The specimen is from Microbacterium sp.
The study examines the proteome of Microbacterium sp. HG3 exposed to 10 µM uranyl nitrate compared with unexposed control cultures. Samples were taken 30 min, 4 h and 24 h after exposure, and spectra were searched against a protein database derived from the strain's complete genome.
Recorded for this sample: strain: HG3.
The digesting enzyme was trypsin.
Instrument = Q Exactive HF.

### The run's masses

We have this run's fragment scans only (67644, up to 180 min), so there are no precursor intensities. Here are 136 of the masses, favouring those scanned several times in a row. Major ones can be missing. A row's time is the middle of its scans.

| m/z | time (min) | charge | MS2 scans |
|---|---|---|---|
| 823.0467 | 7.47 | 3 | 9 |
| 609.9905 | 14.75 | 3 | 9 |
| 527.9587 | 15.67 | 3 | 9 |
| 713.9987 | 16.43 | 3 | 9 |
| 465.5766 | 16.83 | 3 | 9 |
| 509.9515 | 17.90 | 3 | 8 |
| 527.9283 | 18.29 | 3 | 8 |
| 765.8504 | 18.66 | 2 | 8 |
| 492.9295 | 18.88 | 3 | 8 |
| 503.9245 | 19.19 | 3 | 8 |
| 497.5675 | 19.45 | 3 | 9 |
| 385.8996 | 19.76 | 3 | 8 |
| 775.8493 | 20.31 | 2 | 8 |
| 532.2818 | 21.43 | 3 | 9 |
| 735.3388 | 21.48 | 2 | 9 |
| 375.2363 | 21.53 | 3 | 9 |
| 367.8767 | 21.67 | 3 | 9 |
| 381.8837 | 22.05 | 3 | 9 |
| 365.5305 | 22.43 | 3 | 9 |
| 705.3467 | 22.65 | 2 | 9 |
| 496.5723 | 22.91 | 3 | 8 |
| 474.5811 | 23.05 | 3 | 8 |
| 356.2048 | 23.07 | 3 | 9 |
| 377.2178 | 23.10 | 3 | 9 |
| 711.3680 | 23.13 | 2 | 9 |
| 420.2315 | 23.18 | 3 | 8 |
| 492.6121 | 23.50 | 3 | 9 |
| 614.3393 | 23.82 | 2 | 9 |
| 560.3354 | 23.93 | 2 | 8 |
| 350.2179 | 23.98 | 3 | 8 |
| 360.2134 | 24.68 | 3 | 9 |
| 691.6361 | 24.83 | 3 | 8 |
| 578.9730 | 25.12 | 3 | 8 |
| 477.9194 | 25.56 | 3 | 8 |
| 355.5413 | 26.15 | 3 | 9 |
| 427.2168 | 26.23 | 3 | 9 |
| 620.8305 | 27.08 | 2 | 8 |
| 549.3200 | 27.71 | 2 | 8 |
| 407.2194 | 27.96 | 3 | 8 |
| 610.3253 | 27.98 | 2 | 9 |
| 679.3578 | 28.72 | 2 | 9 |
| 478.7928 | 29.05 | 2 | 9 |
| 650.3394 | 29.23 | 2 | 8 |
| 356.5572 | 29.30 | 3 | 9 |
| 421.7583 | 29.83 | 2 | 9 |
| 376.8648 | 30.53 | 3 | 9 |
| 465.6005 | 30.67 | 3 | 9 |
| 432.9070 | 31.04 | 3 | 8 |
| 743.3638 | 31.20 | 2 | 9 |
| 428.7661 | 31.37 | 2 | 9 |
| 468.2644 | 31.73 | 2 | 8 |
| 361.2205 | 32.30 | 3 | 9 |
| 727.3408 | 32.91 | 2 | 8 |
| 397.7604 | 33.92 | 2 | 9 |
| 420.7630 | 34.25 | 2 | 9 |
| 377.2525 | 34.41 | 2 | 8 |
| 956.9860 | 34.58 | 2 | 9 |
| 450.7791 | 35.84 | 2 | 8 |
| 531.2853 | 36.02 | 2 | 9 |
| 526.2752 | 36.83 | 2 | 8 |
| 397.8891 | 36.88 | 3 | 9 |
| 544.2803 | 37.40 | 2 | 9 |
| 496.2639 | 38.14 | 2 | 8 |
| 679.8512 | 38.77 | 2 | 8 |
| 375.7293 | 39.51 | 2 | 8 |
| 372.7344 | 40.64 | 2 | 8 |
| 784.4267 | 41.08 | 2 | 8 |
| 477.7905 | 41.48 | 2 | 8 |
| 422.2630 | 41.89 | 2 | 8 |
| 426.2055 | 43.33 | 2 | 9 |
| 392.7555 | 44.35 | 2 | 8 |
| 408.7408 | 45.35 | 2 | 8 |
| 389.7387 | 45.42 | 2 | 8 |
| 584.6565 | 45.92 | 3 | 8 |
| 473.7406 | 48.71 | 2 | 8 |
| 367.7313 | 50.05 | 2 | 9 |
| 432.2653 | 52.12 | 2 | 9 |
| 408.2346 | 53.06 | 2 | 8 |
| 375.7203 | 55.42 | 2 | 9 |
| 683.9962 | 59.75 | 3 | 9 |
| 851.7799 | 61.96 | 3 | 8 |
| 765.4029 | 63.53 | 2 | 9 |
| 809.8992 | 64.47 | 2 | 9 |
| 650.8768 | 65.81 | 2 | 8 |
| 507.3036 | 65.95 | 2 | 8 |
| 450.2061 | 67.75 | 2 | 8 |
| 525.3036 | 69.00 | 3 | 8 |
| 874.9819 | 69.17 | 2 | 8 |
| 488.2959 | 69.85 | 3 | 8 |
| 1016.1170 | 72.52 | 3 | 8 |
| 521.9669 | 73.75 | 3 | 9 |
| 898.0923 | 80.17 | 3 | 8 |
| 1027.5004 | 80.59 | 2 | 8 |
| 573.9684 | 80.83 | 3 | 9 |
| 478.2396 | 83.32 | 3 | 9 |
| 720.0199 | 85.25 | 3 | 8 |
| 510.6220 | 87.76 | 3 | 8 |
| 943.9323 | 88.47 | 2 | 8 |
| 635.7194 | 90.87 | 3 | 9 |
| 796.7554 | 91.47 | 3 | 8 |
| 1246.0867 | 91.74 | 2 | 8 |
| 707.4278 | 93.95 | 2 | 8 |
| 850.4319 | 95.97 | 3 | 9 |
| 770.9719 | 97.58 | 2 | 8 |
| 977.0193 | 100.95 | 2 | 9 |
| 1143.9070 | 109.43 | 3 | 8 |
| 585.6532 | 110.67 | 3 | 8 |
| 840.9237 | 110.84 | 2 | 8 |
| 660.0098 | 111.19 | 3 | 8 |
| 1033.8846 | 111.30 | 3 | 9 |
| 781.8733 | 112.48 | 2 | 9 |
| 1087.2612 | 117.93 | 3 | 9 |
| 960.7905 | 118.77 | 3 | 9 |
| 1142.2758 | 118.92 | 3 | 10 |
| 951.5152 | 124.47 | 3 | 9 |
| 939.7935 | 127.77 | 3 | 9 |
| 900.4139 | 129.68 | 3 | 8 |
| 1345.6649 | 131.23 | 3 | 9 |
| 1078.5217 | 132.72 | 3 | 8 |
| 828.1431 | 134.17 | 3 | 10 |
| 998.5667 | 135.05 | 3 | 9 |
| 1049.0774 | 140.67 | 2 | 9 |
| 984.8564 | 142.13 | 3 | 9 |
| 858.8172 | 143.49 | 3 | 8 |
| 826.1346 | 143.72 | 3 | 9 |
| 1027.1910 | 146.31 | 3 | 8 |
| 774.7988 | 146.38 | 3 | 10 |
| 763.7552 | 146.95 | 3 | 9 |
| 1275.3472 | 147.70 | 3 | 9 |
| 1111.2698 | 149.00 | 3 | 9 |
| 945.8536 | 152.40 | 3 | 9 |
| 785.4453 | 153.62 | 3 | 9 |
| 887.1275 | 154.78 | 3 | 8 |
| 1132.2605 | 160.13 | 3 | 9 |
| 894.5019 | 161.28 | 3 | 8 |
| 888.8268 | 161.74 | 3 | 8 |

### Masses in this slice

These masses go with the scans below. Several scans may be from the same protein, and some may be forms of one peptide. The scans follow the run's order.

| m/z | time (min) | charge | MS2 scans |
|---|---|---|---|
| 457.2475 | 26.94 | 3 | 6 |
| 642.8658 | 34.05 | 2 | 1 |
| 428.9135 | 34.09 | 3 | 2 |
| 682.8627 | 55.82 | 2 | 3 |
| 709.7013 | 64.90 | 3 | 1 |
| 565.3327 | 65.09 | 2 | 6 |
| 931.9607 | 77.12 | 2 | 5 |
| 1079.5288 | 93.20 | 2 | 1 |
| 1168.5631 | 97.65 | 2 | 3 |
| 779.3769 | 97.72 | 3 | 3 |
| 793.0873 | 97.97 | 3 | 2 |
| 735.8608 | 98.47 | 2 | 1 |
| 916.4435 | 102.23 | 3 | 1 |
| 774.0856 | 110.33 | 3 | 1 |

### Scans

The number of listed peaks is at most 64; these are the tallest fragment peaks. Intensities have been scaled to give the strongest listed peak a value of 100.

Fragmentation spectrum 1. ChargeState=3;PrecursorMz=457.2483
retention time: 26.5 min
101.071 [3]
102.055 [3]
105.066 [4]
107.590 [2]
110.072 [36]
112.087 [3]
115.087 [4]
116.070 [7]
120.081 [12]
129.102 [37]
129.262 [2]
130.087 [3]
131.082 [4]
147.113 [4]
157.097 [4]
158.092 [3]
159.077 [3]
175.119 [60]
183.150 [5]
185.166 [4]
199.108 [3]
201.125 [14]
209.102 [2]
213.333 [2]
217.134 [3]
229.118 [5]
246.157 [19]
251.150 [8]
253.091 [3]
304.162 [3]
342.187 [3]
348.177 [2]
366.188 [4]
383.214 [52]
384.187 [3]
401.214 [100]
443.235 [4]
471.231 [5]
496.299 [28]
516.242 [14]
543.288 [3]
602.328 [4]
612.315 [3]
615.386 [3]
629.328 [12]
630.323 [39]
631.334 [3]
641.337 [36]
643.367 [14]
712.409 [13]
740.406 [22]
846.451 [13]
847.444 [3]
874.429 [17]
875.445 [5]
Candidate sequences:
  ASLRDSPFLHAR (99%)
Explained peaks: 175.119: y1, 383.214: y3, 630.323: b6, 641.337: y11-NH3++, 110.072: immonium H, 496.299: y4, 246.157: y2, 874.429: b8, 643.367: y5, 201.125: int SL, 846.451: a8, 120.081: immonium F, 251.150: int LH, 366.188: y3-NH3, 602.328: a6, 131.082: a2, 543.288: b5, 159.077: b2, 612.315: b6-H2O, 112.087: immonium R-NH3, 158.092: y1-NH3, 209.102: int HA
Probably co-isolated: ANREIGVLDPER [z=3] - 304.162: y2, 342.187: b3, 401.214: y3, 471.231: b4, 516.242: y4, 629.328: y5, 740.406: b7

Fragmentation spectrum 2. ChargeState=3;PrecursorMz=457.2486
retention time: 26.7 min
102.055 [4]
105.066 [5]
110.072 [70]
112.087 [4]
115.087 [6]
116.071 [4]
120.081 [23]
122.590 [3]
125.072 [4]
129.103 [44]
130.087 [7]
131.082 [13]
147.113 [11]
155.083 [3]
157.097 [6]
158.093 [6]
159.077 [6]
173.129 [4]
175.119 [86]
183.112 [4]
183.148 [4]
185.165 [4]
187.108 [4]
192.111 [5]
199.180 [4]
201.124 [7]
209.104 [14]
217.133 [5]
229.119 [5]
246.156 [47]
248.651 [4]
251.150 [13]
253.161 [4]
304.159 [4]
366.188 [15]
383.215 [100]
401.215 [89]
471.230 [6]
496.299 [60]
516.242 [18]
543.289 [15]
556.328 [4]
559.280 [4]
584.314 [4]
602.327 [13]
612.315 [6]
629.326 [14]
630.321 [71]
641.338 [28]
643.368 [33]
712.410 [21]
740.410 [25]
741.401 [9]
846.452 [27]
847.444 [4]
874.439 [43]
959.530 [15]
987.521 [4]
Same precursor as scan 1 and at about the same time. The peaks in common include scan 1's b5, b6, b8, y1, y2, y3, y4 and y5.
Candidate sequences:
  ASLRDSPFLHAR (99%)
Explained peaks: 383.215: y3, 175.119: y1, 630.321: b6, 110.072: immonium H, 496.299: y4, 246.156: y2, 874.439: b8, 643.368: y5, 641.338: y11-NH3++, 846.452: a8, 120.081: immonium F, 959.530: a9, 543.289: b5, 366.188: y3-NH3, 209.104: int HA, 602.327: a6, 251.150: int LH, 131.082: a2, 201.124: int SL, 158.093: y1-NH3, 159.077: b2, 612.315: b6-H2O, 192.111: y3++, 112.087: immonium R-NH3, 173.129: int SL-CO, 183.112: int SL-H2O, 248.651: y4++, 987.521: b9
Probably co-isolated: ANREIGVLDPER [z=3] - 304.159: y2, 401.215: y3, 471.230: b4, 516.242: y4, 584.314: b5, 629.326: y5, 740.410: b7

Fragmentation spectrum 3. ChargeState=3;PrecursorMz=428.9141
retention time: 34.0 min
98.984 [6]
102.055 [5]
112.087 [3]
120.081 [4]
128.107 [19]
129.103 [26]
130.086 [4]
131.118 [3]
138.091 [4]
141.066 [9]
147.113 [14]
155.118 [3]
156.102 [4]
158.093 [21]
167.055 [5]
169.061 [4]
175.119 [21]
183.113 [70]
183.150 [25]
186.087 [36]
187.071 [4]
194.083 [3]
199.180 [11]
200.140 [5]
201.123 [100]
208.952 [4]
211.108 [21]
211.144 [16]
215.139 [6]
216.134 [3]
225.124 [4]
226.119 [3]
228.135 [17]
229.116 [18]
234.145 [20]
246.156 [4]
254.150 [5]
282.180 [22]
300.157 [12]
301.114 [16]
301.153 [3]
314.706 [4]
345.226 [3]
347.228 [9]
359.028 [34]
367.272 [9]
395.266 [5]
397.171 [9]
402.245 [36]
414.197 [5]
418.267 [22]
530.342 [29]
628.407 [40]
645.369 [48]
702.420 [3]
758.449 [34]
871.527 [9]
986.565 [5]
Candidate sequences:
  LNADIIDKGVAR (99%)
From: ABC transporter ATP-binding protein (PWF71_15410, A0AAJ5VAH2, Microbacterium maritypicum)
Explained peaks: 645.369: y6, 402.245: y4, 758.449: y7, 530.342: y5, 211.108: b2-NH3, 158.093: y1-NH3, 175.119: y1, 228.135: b2, 301.114: int NAD, 300.157: int ADI, 397.171: b4-NH3, 986.565: y9, 414.197: b4, 200.140: a2, 246.156: y2, 345.226: y3, 301.153: int DKG, 112.087: immonium R-NH3

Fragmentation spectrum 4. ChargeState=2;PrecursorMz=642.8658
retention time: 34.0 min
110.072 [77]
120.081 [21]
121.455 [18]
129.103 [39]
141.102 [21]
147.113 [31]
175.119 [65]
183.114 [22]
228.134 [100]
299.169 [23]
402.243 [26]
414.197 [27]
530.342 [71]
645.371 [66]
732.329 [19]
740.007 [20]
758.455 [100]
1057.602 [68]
Same neutral mass as scan 3, in a different charge state and at about the same time. Shared peaks include scan 3's b2, b4, y1, y4, y5, y6 and y7.
Candidate sequences:
  LNADIIDKGVAR (99%)
From: ABC transporter ATP-binding protein (PWF71_15410, A0AAJ5VAH2, Microbacterium maritypicum)
Explained peaks: 228.134: b2, 758.455: y7, 530.342: y5, 1057.602: y10, 645.371: y6, 175.119: y1, 414.197: b4, 402.243: y4, 299.169: b3

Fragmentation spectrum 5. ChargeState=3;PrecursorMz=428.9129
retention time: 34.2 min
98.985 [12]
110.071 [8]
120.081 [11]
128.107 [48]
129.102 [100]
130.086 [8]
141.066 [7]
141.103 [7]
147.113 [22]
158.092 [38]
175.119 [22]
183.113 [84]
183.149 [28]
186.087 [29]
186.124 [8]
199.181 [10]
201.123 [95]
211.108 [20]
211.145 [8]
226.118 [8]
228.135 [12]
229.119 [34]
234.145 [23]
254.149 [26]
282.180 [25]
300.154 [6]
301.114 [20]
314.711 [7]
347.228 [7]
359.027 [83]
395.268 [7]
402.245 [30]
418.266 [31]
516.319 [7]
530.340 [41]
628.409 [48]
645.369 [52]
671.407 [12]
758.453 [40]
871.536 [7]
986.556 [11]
The same neutral mass as scan 4, in a different charge state and at about the same time. Shared peaks include scan 4's b2, y1, y4, y5, y6 and y7.
Candidate sequences:
  LNADIIDKGVAR (99%)
From: ABC transporter ATP-binding protein (PWF71_15410, A0AAJ5VAH2, Microbacterium maritypicum)
Explained peaks: 645.369: y6, 530.340: y5, 758.453: y7, 158.092: y1-NH3, 402.245: y4, 175.119: y1, 211.108: b2-NH3, 301.114: int NAD, 228.135: b2, 986.556: y9, 871.536: y8, 300.154: int ADI

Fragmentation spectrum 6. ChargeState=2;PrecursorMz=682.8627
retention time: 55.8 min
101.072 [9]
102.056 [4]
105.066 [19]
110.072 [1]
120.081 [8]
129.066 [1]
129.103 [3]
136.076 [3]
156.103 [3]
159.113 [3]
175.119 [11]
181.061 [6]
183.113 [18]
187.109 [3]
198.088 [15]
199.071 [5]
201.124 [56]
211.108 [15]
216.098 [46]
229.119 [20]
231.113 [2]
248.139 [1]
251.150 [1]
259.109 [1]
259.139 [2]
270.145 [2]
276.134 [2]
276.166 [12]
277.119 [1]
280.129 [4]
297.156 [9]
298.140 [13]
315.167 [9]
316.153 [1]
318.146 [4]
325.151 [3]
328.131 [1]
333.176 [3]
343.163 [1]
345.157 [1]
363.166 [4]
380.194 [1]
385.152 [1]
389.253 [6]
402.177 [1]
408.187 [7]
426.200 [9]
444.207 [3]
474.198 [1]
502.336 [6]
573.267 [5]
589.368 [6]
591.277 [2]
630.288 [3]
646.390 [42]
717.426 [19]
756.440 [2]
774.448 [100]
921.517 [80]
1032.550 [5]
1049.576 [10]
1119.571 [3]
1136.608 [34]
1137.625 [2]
Candidate sequences:
  EVSQFGAGSLITR (99%)
From: ABC transporter ATP-binding protein (PWF71_15410, A0AAJ5VAH2, Microbacterium maritypicum)
Explained peaks: 774.448: y8, 921.517: y9, 201.124: a2, 216.098: int SQ, 646.390: y6, 1136.608: y11, 229.119: b2, 717.426: y7, 198.088: int SQ-H2O, 211.108: b2-H2O, 298.140: b3-H2O, 276.166: y2, 175.119: y1, 1049.576: y10, 426.200: b4-H2O, 315.167: int VSQ, 101.072: immonium Q, 297.156: int VSQ-H2O, 120.081: immonium F, 389.253: y3, 589.368: y5, 502.336: y4, 1032.550: y10-NH3, 573.267: b5-H2O, 102.056: a1, 363.166: int SQF, 444.207: b4, 630.288: b6-H2O, 159.113: int VS-CO, 1119.571: y11-NH3, 187.109: int VS, 756.440: y8-H2O, 276.134: int QF, 591.277: b5, 259.139: y2-NH3, 248.139: int QF-CO, 345.157: int SQF-H2O, 316.153: b3, 129.066: int GA

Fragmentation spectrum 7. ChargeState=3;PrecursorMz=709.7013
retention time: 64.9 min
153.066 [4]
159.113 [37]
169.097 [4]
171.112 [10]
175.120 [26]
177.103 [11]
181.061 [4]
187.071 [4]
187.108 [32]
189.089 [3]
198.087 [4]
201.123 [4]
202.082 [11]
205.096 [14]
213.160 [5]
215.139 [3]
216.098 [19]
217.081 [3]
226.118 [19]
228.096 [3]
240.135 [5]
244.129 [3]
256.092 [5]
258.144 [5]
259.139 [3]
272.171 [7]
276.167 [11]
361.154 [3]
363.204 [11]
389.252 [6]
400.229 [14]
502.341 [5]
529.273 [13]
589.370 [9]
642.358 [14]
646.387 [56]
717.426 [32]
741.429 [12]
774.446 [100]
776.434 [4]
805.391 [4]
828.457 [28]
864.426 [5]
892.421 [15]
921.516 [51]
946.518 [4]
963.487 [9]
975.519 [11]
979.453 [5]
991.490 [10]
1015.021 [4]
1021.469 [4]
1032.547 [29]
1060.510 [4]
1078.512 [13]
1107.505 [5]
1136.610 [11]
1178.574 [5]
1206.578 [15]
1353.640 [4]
Against scan 6, this peptide measures about 762.37 Da heavier. Recurring here: that scan's y3, y4, y5, y6, y7, y8, y9 and y11. Shifted by that mass: scan 6's b2 to 991.490 (b9 here), b3 to 1078.512 (b10 here), b4 to 1206.578 (b11 here), b5 to 1353.640 (b12 here).
Candidate sequences:
  VSGFSEREVSQFGAGSLITR (99%)
From: ABC transporter ATP-binding protein (PWF71_15410, A0AAJ5VAH2, Microbacterium maritypicum)
Explained peaks: 774.446: y8, 646.387: y6, 921.516: y9, 159.113: a2, 717.426: y7, 187.108: b2, 1032.547: y10-NH3, 175.120: y1, 226.118: b3-H2O, 216.098: int SQ, 1206.578: b11, 892.421: b8, 205.096: int GF, 1078.512: b10, 177.103: int GF-CO, 1136.610: y11, 276.167: y2, 991.490: b9, 963.487: a9, 589.370: y5, 389.252: y3, 502.341: y4, 258.144: int GSL, 240.135: int GSL-H2O, 864.426: a8, 198.087: int SQ-H2O, 169.097: b2-H2O, 201.123: int SL, 1353.640: b12, 1060.510: b10-H2O, 244.129: b3, 215.139: int IT, 259.139: y2-NH3, 217.081: int SE, 189.089: int SE-CO

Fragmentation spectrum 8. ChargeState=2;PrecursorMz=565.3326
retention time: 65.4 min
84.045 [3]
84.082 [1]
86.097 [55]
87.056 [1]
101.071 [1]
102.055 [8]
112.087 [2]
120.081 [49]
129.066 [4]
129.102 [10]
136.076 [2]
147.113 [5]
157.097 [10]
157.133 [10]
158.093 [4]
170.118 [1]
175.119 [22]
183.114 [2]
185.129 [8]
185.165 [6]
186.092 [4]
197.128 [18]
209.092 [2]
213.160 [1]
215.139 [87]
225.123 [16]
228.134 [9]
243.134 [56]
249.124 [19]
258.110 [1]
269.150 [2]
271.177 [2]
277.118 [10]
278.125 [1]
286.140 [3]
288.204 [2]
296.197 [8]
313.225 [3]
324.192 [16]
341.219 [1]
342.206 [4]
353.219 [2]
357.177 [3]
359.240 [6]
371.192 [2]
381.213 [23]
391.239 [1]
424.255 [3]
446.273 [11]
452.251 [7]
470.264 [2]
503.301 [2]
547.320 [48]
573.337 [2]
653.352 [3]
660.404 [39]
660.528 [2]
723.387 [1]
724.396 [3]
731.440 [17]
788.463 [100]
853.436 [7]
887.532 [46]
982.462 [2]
Candidate sequences:
  ELVGAITSAIR (99%)
Explained peaks: 788.463: y8, 215.139: a2, 243.134: b2, 86.097: immonium L/I, 547.320: y5, 887.532: y9, 660.404: y6, 381.213: b4-H2O, 175.119: y1, 731.440: y7, 225.123: b2-H2O, 324.192: b3-H2O, 446.273: y4, 157.097: int VG, 157.133: int AI-CO, 129.102: int VG-CO, 228.134: int VGA, 185.129: int AI, 102.055: a1, 452.251: b5-H2O, 185.165: int LV-CO, 359.240: y3, 129.066: int GA, 342.206: b3, 158.093: y1-NH3, 84.045: immonium E-H2O, 470.264: b5, 271.177: y2-NH3, 112.087: immonium R-NH3, 288.204: y2, 341.219: int LVGA, 101.071: int GA-CO, 213.160: int LV

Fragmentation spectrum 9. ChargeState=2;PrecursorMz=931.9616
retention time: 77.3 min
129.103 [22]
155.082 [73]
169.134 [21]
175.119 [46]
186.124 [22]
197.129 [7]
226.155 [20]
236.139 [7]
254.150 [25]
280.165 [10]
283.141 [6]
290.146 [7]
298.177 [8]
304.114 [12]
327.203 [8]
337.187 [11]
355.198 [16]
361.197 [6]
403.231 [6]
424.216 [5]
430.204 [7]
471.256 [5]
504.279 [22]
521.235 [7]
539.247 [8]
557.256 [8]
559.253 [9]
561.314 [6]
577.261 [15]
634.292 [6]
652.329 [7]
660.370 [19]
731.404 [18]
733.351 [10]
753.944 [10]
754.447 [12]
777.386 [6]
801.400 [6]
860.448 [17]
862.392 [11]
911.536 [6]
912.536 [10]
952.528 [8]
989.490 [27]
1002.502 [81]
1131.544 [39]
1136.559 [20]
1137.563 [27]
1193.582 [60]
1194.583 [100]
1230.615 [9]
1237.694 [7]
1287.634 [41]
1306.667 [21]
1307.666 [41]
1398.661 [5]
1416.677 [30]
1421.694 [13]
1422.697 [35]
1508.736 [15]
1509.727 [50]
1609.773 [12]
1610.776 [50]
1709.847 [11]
Candidate sequences:
  GPVTSDLGFEEAGVTLDR (99%)
Explained peaks: 155.082: b2, 1193.582: y11, 175.119: y1, 989.490: y9, 1137.563: y10 isotope, 254.150: b3, 504.279: y4, 1306.667: y12, 1136.559: y10, 226.155: a3, 660.370: y6, 731.404: y7, 860.448: y8, 355.198: b4, 1508.736: y14, 1421.694: y13, 1609.773: y15, 304.114: int TSD, 337.187: b4-H2O, 280.165: int PVT-H2O, 539.247: b6-H2O, 298.177: int PVT, 557.256: b6, 327.203: a4, 290.146: y2, 236.139: b3-H2O, 652.329: b7-H2O, 403.231: y3, 424.216: b5-H2O

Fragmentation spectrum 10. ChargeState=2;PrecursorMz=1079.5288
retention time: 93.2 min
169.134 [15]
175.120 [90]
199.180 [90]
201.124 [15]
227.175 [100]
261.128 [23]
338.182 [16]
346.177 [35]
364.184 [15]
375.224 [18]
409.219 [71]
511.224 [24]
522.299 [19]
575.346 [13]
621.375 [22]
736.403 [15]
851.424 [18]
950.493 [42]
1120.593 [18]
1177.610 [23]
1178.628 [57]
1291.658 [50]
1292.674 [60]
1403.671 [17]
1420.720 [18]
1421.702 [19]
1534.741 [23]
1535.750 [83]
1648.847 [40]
Candidate sequences:
  YSLM(ox)LNENGGIVDDVIAYR (99%)
Explained peaks: 175.120: y1, 409.219: y3, 1291.658: y12, 950.493: y8, 346.177: b3-H2O, 511.224: b4, 1534.741: y14, 261.128: int LM(ox), 1177.610: y11, 621.375: y5, 522.299: y4, 851.424: y7, 1420.720: y13, 1120.593: y10, 1403.671: y13-NH3, 338.182: y2, 201.124: int SL, 364.184: b3, 736.403: y6

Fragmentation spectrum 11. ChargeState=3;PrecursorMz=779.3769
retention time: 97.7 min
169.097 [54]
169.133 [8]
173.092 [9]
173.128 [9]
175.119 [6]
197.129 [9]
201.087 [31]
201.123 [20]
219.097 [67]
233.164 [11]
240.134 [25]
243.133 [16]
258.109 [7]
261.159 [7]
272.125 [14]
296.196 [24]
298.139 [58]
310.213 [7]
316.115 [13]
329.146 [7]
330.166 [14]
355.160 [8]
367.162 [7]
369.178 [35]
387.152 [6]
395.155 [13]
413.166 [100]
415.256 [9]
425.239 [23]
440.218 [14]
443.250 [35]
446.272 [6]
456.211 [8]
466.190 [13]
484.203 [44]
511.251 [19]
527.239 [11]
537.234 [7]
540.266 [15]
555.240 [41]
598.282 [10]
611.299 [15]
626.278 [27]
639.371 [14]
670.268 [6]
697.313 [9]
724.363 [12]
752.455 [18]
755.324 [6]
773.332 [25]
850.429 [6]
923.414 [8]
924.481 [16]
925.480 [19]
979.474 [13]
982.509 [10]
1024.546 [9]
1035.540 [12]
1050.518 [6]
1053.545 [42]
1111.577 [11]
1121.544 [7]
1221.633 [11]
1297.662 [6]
Candidate sequences:
  LSLEPVLDDAPAAEAAPAEDAAAE (90%)
Explained peaks: 413.166: int PAED, 219.097: y2, 298.139: int PAE, 484.203: int PAEDA, 1053.545: b10, 555.240: int PAEDAA, 443.250: b4, 369.178: int PAAE, 201.087: y2-H2O, 773.332: y8, 240.134: int APA, 296.196: b3-H2O, 425.239: b4-H2O, 201.123: b2, 511.251: int PAAEAA, 752.455: b7, 540.266: int PVLDD, 611.299: int PVLDDA, 639.371: b6, 272.125: y3-H2O, 330.166: int SLE, 316.115: int AED, 1035.540: b10-H2O, 1221.633: b12, 982.509: b9, 415.256: a4, 173.128: a2, 355.160: int DAPA, 310.213: int PVL, 258.109: int DAA, 329.146: int DAAA, 755.324: y8-H2O, 387.152: int AEDA

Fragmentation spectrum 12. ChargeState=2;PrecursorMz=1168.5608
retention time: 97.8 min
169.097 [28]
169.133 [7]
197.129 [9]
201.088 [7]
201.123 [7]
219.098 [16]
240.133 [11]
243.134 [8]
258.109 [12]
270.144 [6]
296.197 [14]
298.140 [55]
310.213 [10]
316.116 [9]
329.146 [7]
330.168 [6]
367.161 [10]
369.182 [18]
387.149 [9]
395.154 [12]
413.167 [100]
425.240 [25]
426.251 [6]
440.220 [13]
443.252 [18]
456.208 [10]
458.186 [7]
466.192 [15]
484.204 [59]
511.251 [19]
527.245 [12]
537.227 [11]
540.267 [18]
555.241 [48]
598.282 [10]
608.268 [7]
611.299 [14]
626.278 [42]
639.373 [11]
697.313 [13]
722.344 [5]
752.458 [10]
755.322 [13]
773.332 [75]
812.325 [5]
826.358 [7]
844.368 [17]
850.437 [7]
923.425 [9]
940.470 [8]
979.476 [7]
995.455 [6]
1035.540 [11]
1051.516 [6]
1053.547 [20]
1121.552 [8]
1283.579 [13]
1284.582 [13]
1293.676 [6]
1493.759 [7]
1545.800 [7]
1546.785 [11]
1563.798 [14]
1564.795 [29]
Same neutral mass as scan 11, in a different charge state and at about the same time. Recurring here: scan 11's b2, b4, b6, b7, b10, y2 and y8.
Candidate sequences:
  LSLEPVLDDAPAAEAAPAEDAAAE (90%)
Explained peaks: 413.167: int PAED, 773.332: y8, 484.204: int PAEDA, 298.140: int PAE, 555.241: int PAEDAA, 425.240: b4-H2O, 1053.547: b10, 511.251: int PAAEAA, 540.267: int PVLDD, 443.252: b4, 844.368: y9, 219.098: y2, 296.197: b3-H2O, 1563.798: b16, 1284.582: y14 isotope, 755.322: y8-H2O, 1283.579: y14, 258.109: int DAA, 639.373: b6, 240.133: int APA, 1035.540: b10-H2O, 310.213: int PVL, 752.458: b7, 316.116: int AED, 387.149: int AEDA, 329.146: int DAAA, 458.186: y5-H2O, 201.088: y2-H2O, 201.123: b2, 826.358: y9-H2O, 1545.800: b16-H2O, 330.168: int SLE

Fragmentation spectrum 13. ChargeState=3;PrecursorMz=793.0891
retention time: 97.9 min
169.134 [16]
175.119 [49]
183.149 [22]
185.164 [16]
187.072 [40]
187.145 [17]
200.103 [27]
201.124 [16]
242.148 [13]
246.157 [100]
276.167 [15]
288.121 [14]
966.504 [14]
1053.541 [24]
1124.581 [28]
Candidate sequences:
  AAGETLIENLQLASHLANIGDAR (90%)
Explained peaks: 246.157: y2, 175.119: y1, 187.072: int GE, 1124.581: y11, 200.103: b3, 1053.541: y10, 288.121: int GET, 966.504: y9, 242.148: int LQ

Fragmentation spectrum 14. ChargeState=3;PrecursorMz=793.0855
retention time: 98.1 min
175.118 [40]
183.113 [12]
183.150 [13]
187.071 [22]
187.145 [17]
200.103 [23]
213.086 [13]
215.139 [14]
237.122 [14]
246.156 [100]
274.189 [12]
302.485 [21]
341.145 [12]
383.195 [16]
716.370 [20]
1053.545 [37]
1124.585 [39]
Same precursor as scan 13 and at about the same time. Recurring here: that scan's b3, y1, y2, y10 and y11.
Candidate sequences:
  AAGETLIENLQLASHLANIGDAR (90%)
Explained peaks: 246.156: y2, 175.118: y1, 1124.585: y11, 1053.545: y10, 200.103: b3, 187.071: int GE, 716.370: y7, 187.145: int TL-CO, 215.139: int TL

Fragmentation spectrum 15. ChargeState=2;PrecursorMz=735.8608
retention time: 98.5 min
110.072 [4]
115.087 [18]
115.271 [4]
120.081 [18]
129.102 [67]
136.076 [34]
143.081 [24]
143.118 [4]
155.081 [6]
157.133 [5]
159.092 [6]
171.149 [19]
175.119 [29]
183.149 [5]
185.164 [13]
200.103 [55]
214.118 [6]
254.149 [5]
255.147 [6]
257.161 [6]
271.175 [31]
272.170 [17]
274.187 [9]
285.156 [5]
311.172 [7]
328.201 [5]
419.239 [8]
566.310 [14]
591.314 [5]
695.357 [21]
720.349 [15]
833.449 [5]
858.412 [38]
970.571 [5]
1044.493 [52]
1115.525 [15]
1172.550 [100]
Candidate sequences:
  AAGVGAWYEFFPR (99%)
From: Alpha-1,4-glucan:maltose-1-phosphate maltosyltransferase (glgE, A0A4Y4B2D8, Microbacterium maritypicum)
Explained peaks: 1172.550: y9, 200.103: b3, 1044.493: y7, 858.412: y6, 136.076: immonium Y, 175.119: y1, 143.081: b2, 695.357: y5, 115.087: a2, 120.081: immonium F, 272.170: y2, 1115.525: y8, 566.310: y4, 419.239: y3, 159.092: immonium W, 255.147: y2-NH3, 214.118: int GVG, 285.156: int AGVG

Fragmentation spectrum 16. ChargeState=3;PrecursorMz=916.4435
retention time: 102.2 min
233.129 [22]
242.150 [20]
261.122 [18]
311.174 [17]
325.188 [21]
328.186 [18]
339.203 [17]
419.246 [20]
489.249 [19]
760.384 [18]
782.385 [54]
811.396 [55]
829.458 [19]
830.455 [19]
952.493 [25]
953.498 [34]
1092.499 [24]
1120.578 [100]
Candidate sequences:
  KYQDIYPLNFDNDPAGIYAEMLR with an M+1 precursor (40%)
  KYQDIYPLNFDN(deam)DPAGIYAEMLR (10%)
  KYQDIYPLN(deam)FDNDPAGIYAEMLR (10%)
  other (40%)
The 1 Da shift has two readings: isotope or deamidation.
From: Alpha-1,4-glucan:maltose-1-phosphate maltosyltransferase (glgE, A0A4Y4B2D8, Microbacterium maritypicum), if the peptide is right
Explained peaks (top candidate): 1120.578: y10, 811.396: b6, 782.385: y6, 953.498: y8 isotope, 952.493: y8, 233.129: int YP-CO, 325.188: int PLN, 242.150: int AGI, 419.246: y3, 261.122: int YP, 339.203: int PAGI

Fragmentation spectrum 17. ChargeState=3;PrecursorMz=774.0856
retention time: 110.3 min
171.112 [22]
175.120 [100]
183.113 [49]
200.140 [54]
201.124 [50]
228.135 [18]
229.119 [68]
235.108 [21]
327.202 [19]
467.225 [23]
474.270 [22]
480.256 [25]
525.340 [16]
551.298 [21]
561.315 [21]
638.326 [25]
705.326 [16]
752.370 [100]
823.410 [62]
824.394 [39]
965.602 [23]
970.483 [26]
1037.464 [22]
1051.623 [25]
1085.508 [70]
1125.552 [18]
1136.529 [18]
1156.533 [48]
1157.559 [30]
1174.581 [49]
Candidate sequences:
  IDPTKVVQIGIADFANSAAYAR (99%)
Explained peaks: 175.120: y1, 752.370: y7, 1085.508: y10, 229.119: b2, 823.410: y8, 200.140: int VQ-CO, 201.124: a2, 1156.533: y11, 970.483: y9, 638.326: y6, 480.256: y4, 1051.623: b10, 171.112: int IG, 551.298: y5, 235.108: int AY, 327.202: int PTK, 228.135: int VQ, 525.340: int PTKVV

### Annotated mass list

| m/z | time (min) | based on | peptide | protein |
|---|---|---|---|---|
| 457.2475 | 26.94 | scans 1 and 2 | ASLRDSPFLHAR | - |
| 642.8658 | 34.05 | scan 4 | LNADIIDKGVAR | ABC transporter ATP-binding protein (A0AAJ5VAH2) |
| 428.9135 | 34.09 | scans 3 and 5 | LNADIIDKGVAR | ABC transporter ATP-binding protein (A0AAJ5VAH2) |
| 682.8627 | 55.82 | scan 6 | EVSQFGAGSLITR | ABC transporter ATP-binding protein (A0AAJ5VAH2) |
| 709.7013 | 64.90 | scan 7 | VSGFSEREVSQFGAGSLITR | ABC transporter ATP-binding protein (A0AAJ5VAH2) |
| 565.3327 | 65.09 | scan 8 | ELVGAITSAIR | - |
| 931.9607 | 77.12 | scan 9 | GPVTSDLGFEEAGVTLDR | - |
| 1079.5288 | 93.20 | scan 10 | YSLM(ox)LNENGGIVDDVIAYR | - |
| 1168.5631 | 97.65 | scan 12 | LSLEPVLDDAPAAEAAPAEDAAAE | - |
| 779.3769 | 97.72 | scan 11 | LSLEPVLDDAPAAEAAPAEDAAAE | - |
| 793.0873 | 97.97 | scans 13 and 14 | AAGETLIENLQLASHLANIGDAR | - |
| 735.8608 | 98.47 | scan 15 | AAGVGAWYEFFPR | glgE |
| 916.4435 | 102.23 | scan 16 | KYQDIYPLNFDNDPAGIYAEMLR with an M+1 precursor (only a guess) | glgE, if the peptide is right |
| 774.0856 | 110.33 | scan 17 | IDPTKVVQIGIADFANSAAYAR | - |

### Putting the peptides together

- Scans 3, 4, 5, 6 and 7: 3 peptides of ABC transporter ATP-binding protein (PWF71_15410, A0AAJ5VAH2, Microbacterium maritypicum). These scans cover residues 37-48 and 98-117 of its 575 residues.